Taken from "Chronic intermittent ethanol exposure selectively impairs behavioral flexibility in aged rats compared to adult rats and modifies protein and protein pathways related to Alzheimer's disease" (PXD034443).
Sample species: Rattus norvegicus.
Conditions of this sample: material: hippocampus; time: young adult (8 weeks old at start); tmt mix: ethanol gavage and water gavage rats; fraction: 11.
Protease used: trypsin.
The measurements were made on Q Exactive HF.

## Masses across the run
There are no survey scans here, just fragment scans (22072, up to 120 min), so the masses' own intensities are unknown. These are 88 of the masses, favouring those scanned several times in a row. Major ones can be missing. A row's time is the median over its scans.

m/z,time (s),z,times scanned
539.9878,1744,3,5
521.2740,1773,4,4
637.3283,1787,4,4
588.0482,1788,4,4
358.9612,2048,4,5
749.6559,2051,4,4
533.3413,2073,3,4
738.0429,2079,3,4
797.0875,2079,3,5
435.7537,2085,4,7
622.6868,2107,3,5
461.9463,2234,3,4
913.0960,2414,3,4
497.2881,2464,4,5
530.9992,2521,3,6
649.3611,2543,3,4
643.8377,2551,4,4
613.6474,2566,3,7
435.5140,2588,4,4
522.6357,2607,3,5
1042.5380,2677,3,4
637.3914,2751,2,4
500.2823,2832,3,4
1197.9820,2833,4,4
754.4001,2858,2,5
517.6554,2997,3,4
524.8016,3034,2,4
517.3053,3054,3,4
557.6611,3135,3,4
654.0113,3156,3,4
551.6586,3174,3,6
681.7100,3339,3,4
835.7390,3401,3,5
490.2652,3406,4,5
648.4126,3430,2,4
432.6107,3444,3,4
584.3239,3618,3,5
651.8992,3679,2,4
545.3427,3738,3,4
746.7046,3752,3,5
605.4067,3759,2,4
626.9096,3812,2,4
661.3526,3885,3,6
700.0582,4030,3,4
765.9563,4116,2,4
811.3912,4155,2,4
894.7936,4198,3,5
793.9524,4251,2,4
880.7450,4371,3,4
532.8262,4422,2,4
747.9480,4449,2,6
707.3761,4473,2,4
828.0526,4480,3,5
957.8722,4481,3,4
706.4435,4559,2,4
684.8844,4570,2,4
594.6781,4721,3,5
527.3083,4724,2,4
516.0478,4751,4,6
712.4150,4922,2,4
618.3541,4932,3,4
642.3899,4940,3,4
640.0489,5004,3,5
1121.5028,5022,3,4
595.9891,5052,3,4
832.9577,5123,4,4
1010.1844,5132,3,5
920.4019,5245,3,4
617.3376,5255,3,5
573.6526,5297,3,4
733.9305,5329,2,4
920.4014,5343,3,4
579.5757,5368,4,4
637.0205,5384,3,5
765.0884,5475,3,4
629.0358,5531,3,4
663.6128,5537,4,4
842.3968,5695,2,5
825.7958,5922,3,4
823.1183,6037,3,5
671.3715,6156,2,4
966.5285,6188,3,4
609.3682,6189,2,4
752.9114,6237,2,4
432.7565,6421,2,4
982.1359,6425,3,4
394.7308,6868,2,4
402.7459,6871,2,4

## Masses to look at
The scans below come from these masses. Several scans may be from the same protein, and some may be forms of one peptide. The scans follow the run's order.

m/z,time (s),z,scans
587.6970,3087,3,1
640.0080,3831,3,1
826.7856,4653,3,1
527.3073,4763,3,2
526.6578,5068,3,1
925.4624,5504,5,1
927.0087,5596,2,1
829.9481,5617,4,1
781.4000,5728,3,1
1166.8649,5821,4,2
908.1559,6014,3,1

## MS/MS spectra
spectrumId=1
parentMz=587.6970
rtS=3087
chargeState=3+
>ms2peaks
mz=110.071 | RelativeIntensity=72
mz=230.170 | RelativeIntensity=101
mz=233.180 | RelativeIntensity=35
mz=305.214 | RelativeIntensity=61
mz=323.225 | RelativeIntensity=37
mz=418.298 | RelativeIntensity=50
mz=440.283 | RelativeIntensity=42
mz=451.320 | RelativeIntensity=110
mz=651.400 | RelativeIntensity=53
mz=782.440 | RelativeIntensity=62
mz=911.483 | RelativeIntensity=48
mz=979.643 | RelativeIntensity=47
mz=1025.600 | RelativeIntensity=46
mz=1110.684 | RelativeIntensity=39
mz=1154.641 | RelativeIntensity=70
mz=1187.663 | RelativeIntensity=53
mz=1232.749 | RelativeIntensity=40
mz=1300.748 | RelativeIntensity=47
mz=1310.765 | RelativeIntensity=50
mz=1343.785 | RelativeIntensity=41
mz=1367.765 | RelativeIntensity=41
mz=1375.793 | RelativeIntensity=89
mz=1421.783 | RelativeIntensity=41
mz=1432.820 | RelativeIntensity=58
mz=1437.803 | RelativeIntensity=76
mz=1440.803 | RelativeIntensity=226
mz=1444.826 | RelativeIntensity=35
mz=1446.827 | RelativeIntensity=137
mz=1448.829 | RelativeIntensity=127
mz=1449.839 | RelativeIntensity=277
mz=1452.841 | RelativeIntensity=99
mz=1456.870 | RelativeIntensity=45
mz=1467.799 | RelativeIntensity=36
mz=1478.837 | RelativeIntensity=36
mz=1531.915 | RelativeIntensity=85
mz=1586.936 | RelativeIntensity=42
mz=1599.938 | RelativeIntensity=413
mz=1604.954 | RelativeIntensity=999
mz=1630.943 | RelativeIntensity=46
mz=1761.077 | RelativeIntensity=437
Rank 1: [TMTpro]-LK[TMTpro]EMAEK[TMTpro]
Est. probability: 0.90
Ions assigned: y1 451.32, y3 651.40, y4 782.44, y5 911.48, y6 1343.79, b1 418.30, b3 979.64, b4 1110.68, b6 1310.77, precursor 1761.08, tag ion 305.21

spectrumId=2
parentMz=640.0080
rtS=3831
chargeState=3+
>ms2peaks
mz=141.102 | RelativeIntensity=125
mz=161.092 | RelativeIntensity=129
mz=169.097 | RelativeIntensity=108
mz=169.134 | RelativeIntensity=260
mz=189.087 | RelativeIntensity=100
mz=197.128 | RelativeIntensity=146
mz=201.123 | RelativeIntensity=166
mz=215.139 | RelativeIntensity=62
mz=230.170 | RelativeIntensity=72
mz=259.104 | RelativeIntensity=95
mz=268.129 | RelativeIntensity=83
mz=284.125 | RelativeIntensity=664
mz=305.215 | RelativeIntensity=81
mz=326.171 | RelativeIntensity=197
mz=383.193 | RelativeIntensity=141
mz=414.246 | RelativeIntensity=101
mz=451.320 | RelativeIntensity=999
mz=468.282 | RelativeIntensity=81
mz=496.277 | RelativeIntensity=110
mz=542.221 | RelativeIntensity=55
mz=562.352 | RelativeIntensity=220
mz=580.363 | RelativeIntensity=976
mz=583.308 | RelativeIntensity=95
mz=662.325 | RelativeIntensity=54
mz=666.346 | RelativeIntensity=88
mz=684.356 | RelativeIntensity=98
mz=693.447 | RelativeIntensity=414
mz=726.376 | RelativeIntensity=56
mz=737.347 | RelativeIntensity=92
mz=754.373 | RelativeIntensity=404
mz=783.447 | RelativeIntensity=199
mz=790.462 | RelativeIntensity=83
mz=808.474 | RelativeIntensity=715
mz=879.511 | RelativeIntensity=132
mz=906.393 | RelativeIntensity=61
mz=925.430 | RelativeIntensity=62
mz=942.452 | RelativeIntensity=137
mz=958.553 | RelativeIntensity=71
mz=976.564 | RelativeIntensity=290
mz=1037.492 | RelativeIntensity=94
Rank 1: TSPVEGLSGNPADLEK[TMTpro]
Est. probability: 0.99
Ions assigned: y1 451.32, y2 580.36, y3 693.45, y4 808.47, y5 879.51, y6 976.56, b2 189.09, b7 684.36, b10 942.45, y2-H2O 562.35, y4-H2O 790.46, y6-H2O 958.55, b3-H2O 268.13, b7-H2O 666.35, b10-NH3 925.43, a2 161.09, int PA-CO 141.10, int PA 169.10, int PV-CO 169.13, int PV 197.13, int LS 201.12, int SGN 259.10, int PAD 284.13, int PVE 326.17, int PVEG 383.19, int PVEGL 496.28, int PVEGLS 583.31, tag ion 305.22

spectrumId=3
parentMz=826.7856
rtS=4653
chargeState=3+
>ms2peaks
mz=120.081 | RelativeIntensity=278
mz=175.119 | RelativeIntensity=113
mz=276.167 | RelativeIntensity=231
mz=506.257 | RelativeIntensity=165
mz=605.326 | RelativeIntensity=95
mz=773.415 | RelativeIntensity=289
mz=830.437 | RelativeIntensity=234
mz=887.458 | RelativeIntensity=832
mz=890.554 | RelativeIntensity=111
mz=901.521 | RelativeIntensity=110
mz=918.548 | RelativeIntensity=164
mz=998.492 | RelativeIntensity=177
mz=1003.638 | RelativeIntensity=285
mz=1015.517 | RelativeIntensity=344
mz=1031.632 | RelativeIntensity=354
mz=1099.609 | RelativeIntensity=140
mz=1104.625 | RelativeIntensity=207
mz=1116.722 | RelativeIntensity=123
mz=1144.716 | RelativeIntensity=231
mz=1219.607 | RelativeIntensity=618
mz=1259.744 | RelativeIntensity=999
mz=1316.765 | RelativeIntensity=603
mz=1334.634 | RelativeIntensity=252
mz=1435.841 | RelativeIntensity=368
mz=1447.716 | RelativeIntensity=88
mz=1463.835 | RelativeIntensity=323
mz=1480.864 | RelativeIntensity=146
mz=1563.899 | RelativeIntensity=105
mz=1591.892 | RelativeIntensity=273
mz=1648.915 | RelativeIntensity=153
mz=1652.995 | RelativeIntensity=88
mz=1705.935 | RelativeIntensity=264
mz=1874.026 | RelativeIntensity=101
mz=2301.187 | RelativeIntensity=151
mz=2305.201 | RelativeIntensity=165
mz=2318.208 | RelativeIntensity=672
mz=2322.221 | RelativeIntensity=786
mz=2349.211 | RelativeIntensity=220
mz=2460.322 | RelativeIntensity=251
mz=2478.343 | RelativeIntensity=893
Rank 1: [TMTpro]-RPVGGFLLDGFQGGPAVTETR
Est. probability: 0.99
Ions assigned: y1 175.12, y2 276.17, y4 506.26, y5 605.33, y7 773.42, y8 830.44, y9 887.46, y10 1015.52, y12 1219.61, y13 1334.63, y14 1447.72, b6 918.55, b7 1031.63, b8 1144.72, b9 1259.74, b10 1316.77, b11 1463.84, b12 1591.89, b13 1648.92, b14 1705.94, b16 1874.03, y10-NH3 998.49, b6-NH3 901.52, a6 890.55, a7 1003.64, a8 1116.72, a11 1435.84, a12 1563.90, precursor 2478.34, immonium F 120.08

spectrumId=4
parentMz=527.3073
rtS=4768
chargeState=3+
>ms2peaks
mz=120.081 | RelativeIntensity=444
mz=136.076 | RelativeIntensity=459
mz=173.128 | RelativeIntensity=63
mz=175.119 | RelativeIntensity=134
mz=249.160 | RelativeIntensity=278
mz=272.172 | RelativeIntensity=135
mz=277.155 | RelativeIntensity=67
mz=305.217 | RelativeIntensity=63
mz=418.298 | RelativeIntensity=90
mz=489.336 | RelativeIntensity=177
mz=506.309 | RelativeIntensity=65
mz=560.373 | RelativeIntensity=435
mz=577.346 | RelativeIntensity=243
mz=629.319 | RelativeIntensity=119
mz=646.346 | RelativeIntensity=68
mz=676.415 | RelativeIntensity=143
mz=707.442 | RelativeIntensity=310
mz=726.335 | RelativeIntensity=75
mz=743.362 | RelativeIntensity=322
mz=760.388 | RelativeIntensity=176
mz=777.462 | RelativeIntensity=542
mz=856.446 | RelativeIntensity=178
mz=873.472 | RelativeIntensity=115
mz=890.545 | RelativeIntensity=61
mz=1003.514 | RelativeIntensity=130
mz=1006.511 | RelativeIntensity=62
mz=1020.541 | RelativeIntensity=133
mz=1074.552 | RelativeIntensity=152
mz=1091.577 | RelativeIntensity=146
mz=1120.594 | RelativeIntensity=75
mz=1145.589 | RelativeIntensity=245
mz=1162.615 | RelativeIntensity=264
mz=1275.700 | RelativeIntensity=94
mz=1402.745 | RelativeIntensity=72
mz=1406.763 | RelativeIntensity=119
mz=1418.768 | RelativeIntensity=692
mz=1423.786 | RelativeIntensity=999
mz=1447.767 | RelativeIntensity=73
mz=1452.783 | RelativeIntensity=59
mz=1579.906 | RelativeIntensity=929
Rank 1: [TMTpro]-LAAFLNSMRPR
Est. probability: 0.99
Ions assigned: y1 175.12, y2 272.17, y5 646.35, y6 760.39, y7 873.47, y8 1020.54, y9 1091.58, y10 1162.62, b1 418.30, b2 489.34, b3 560.37, b4 707.44, y5-NH3 629.32, y6-NH3 743.36, y7-NH3 856.45, y8-NH3 1003.51, y9-NH3 1074.55, y10-NH3 1145.59, precursor 1579.91, immonium F 120.08, tag ion 305.22

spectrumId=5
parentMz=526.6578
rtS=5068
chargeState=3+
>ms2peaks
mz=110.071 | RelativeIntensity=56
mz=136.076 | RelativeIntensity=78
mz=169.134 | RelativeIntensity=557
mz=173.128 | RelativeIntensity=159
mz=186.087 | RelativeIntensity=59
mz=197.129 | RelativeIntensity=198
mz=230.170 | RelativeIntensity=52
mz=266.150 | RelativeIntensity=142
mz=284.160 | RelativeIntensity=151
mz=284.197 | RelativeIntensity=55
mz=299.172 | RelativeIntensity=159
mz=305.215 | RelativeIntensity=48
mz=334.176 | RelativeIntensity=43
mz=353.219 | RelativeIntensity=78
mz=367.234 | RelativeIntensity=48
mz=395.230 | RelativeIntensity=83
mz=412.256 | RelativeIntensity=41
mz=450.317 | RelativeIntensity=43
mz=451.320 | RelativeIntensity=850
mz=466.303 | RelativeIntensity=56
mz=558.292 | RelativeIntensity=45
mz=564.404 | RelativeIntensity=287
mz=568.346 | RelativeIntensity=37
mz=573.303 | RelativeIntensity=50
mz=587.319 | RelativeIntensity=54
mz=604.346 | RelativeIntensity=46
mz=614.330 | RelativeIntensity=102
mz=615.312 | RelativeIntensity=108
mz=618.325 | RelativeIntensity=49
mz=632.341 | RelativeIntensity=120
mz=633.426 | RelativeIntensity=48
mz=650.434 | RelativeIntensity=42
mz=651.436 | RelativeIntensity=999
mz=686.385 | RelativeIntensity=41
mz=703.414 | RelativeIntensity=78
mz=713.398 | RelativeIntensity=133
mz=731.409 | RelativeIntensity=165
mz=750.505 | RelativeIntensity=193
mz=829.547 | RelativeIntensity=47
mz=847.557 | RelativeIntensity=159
Rank 1: QGLLYGVPVSLK[TMTpro]
Est. probability: 0.99
Ions assigned: y1 451.32, y2 564.40, y3 651.44, y4 750.51, y5 847.56, b2 186.09, b3 299.17, b4 412.26, b6 632.34, b7 731.41, y3-H2O 633.43, y5-H2O 829.55, b4-NH3 395.23, b5-NH3 558.29, b6-H2O 614.33, b6-NH3 615.31, b7-H2O 713.40, a6 604.35, a7 703.41, int VP-CO 169.13, int VP 197.13, int PVS-H2O 266.15, int PVS 284.16, int GLL 284.20, int LYG 334.18, int GVPV 353.22, immonium Y 136.08, tag ion 305.22

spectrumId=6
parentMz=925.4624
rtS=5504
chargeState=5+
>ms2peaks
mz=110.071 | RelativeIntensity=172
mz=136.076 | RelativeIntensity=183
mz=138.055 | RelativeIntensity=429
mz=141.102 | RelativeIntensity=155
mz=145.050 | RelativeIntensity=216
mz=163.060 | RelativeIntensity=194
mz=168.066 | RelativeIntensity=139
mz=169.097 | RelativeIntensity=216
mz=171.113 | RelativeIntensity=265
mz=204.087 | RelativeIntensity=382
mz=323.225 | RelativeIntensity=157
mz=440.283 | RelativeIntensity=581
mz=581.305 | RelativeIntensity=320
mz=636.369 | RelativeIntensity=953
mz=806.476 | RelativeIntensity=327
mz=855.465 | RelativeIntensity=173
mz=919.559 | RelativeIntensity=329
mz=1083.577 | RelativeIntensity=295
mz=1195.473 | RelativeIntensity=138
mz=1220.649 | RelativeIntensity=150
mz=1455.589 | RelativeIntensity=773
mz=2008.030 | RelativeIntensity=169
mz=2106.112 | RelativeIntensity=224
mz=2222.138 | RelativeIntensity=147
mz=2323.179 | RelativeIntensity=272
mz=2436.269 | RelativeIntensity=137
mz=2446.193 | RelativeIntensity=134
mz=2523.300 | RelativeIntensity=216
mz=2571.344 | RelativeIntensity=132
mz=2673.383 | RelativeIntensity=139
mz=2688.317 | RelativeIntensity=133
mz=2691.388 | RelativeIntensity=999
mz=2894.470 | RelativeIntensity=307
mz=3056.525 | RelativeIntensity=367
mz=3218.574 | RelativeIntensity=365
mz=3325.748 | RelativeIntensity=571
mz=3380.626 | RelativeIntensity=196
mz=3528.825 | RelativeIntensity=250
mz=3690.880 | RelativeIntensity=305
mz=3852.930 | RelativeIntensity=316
Rank 1: not identified

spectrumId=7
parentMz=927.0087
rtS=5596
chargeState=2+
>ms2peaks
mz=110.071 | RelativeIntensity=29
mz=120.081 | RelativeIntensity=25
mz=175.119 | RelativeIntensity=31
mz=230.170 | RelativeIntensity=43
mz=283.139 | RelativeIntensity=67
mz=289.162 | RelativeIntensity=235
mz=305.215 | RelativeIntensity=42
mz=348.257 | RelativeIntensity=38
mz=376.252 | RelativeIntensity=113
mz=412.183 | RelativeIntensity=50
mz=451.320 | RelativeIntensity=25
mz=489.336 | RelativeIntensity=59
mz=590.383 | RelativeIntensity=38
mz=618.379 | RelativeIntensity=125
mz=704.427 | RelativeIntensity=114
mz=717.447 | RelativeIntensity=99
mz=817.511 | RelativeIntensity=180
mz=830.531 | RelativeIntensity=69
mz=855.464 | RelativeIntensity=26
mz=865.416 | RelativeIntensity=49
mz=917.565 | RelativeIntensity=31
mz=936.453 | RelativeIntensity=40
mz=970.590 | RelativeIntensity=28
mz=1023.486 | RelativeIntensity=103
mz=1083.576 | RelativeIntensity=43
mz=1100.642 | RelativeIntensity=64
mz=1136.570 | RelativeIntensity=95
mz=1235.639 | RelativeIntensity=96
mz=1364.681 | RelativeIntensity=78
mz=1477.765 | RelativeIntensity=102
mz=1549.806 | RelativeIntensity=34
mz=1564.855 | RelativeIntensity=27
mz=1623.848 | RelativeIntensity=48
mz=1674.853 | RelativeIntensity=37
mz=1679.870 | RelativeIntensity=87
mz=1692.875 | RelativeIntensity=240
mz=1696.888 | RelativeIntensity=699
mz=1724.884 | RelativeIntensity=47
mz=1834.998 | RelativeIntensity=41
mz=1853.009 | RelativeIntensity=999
Rank 1: [TMTpro]-ALEVLSAGGLFSDGGR
Est. probability: 0.99
Ions assigned: y1 175.12, y3 289.16, y9 865.42, y10 936.45, y11 1023.49, y12 1136.57, y13 1235.64, y14 1364.68, y15 1477.77, b1 376.25, b2 489.34, b3 618.38, b4 717.45, b5 830.53, b6 917.57, b13 1564.86, b7-H2O 970.59, a1 348.26, a3 590.38, precursor 1853.01, immonium F 120.08, tag ion 305.22

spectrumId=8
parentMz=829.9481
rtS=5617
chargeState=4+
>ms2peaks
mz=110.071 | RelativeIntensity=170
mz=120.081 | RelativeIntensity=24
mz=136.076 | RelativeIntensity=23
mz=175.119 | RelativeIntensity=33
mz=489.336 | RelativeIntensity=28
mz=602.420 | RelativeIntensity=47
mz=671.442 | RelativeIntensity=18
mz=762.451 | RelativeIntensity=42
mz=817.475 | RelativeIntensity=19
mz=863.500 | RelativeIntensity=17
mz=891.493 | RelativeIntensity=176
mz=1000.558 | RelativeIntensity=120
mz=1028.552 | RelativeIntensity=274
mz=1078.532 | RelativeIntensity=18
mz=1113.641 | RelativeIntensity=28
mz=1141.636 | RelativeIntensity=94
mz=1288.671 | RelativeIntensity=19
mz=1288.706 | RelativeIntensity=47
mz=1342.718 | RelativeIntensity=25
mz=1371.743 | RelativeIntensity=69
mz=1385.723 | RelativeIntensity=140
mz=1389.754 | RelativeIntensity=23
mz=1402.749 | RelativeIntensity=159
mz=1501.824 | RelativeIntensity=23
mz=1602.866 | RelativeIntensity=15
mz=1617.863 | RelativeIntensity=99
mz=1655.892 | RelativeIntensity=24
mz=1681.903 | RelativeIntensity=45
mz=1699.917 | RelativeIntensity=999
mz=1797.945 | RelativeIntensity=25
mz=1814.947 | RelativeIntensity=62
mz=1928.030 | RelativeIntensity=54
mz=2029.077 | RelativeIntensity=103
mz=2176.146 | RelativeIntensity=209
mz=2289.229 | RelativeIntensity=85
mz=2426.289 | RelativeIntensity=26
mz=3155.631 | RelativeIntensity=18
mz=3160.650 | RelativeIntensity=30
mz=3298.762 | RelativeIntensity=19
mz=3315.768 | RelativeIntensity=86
Rank 1: [TMTpro]-ALLC[Carbamidomethyl]EHLFTLDPTVPPLPFREEVYR
Est. probability: 0.99
Ions assigned: y1 175.12, y11 1402.75, y12 1501.82, y13 1602.87, y14 1699.92, y15 1814.95, y16 1928.03, y17 2029.08, y18 2176.15, y19 2289.23, y20 2426.29, b2 489.34, b3 602.42, b4 762.45, b5 891.49, b6 1028.55, b7 1141.64, b8 1288.71, b9 1389.75, b11 1617.86, y8-NH3 1078.53, y10-NH3 1288.67, y11-NH3 1385.72, y14-H2O 1681.90, b9-H2O 1371.74, b13-H2O 1797.95, a5 863.50, a6 1000.56, a7 1113.64, immonium H 110.07, immonium F 120.08, immonium Y 136.08

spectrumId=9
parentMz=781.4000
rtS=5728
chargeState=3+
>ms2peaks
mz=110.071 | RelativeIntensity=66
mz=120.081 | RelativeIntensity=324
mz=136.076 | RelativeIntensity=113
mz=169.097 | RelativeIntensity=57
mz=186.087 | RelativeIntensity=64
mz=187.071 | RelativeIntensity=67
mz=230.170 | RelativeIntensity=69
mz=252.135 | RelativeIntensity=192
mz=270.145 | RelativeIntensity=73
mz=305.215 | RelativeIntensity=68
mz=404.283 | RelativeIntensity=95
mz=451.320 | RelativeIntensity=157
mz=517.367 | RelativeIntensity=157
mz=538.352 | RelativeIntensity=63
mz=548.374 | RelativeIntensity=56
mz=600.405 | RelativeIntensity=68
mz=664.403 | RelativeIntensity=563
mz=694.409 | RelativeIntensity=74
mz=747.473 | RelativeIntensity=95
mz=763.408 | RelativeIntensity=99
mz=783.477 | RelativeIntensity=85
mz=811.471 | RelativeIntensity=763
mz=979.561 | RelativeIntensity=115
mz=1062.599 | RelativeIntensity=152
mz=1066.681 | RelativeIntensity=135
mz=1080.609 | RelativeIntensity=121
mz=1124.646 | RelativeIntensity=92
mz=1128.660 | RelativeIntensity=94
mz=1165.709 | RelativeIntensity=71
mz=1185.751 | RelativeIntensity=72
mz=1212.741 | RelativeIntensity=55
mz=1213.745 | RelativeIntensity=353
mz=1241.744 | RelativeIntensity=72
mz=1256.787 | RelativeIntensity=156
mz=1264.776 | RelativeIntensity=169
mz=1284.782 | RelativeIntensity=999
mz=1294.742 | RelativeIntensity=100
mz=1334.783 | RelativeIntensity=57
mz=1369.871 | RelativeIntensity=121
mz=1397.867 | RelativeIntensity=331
Rank 1: [TMTpro]-VLM[Oxidation]FPATLTPSTSSQGQADA
Est. probability: 0.90
Ions assigned: b1 404.28, b2 517.37, b3 664.40, b4 811.47, b6 979.56, b7 1080.61, b9 1294.74, y2-H2O 187.07, b3-CH4SO 600.41, b4-CH4SO 747.47, b7-H2O 1062.60, a4 783.48, int PAT-H2O 252.14, int PAT 270.15, immonium F 120.08, tag ion 305.22

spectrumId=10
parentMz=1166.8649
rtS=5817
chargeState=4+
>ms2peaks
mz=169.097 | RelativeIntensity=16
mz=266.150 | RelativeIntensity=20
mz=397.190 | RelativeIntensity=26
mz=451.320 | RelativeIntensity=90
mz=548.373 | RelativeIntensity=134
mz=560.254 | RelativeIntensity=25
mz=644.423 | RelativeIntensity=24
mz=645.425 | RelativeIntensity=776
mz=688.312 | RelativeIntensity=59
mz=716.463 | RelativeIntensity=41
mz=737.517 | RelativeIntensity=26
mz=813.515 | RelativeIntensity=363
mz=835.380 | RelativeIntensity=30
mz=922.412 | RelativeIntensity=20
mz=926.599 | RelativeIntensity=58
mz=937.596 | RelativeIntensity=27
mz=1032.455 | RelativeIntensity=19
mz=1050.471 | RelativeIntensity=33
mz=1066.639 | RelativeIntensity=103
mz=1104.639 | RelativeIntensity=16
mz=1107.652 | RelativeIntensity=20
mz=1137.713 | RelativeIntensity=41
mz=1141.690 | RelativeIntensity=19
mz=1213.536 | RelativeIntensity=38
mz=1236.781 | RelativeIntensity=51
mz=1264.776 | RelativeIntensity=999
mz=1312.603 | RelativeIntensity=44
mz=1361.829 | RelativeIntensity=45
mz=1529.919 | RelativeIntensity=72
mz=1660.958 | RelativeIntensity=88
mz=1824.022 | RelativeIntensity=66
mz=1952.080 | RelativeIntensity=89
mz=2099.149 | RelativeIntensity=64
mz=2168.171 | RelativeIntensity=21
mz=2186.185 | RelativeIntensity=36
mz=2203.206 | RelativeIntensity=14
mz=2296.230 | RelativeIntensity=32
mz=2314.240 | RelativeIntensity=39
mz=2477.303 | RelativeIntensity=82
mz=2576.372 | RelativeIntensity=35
Rank 1: [TMTpro]-K[TMTpro]AEEVVPPAMYQFSQYVC[Carbamidomethyl]QQTGLEMSQLPAPPK[TMTpro]
Est. probability: 0.99
Ions assigned: y1 451.32, y2 548.37, y3 645.43, y4 716.46, y5 813.52, y6 926.60, y8 1141.69, b1 737.52, b3 937.60, b4 1066.64, b6 1264.78, b7 1361.83, b9 1529.92, b10 1660.96, b11 1824.02, b12 1952.08, b13 2099.15, b14 2186.19, b15 2314.24, b16 2477.30, b17 2576.37, b14-H2O 2168.17, b15-H2O 2296.23, a6 1236.78, int PA 169.10, int PPA 266.15, int PPAM 397.19, int PPAMY 560.25, int PPAMYQ 688.31

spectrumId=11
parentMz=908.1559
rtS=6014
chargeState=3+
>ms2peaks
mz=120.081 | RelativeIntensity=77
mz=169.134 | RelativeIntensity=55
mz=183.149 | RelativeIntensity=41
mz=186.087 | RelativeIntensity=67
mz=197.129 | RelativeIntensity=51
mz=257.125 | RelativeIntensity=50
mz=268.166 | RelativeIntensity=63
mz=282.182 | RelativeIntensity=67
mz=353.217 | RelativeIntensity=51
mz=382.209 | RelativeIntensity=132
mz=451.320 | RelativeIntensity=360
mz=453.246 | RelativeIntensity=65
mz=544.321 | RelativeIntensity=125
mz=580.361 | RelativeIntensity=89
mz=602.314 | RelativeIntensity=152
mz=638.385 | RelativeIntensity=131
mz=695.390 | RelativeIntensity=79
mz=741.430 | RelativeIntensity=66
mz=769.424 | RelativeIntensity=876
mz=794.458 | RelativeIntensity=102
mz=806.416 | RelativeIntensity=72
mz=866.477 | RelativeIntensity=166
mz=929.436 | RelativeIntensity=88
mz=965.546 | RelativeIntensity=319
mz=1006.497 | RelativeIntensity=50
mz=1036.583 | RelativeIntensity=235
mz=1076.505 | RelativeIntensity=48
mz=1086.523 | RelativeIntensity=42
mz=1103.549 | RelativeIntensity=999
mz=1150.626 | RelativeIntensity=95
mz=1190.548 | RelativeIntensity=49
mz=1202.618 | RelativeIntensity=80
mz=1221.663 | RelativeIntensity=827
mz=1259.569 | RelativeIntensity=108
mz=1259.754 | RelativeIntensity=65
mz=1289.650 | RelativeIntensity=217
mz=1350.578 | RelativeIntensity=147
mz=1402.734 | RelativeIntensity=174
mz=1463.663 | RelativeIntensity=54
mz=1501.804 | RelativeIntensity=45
Rank 1: [TMTpro]-YLGMPVANAVISVPAEFDLQQR
Est. probability: 0.99
Ions assigned: y4 544.32, y6 806.42, y8 1006.50, y9 1103.55, y10 1202.62, y11 1289.65, y12 1402.73, y13 1501.80, b3 638.39, b4 769.42, b5 866.48, b6 965.55, b7 1036.58, b8 1150.63, b9 1221.66, y9-NH3 1086.52, a4 741.43, int PV-CO 169.13, int AN 186.09, int PV 197.13, int QQ 257.13, int PVA 268.17, int PVAN 382.21, int PVANA 453.25, immonium F 120.08

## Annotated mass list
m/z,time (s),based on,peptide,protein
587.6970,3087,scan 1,[TMTpro]-LK[TMTpro]EMAEK[TMTpro],Hspa13
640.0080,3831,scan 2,TSPVEGLSGNPADLEK[TMTpro],Atp2b4
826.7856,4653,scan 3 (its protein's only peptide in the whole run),[TMTpro]-RPVGGFLLDGFQGGPAVTETR,Qtrt2 (rests on one peptide)
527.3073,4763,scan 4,[TMTpro]-LAAFLNSMRPR,Faah
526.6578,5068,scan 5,QGLLYGVPVSLK[TMTpro],Faah
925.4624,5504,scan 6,unassigned,-
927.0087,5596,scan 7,[TMTpro]-ALEVLSAGGLFSDGGR,Faah
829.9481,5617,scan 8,[TMTpro]-ALLC[Carbamidomethyl]EHLFTLDPTVPPLPFREEVYR,Faah
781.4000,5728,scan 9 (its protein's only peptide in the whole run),[TMTpro]-VLM[Oxidation]FPATLTPSTSSQGQADA,Aftph (rests on one peptide)
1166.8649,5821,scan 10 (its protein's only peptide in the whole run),[TMTpro]-K[TMTpro]AEEVVPPAMYQFSQYVC[Carbamidomethyl]QQTGLEMSQLPAPPK[TMTpro],Micos13 (rests on one peptide)
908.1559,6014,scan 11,[TMTpro]-YLGMPVANAVISVPAEFDLQQR,Hspa13

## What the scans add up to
- Scans 1 and 11: 2 peptides of Heat shock 70 kDa protein 13 (Hspa13, O35162). These scans cover residues 155-183 of its 471 residues.
- Scans 4, 5, 7 and 8: 4 peptides of Fatty-acid amide hydrolase 1 (Faah, P97612). These scans cover residues 131-142, 296-320, 371-386 and 429-439 of its 579 residues.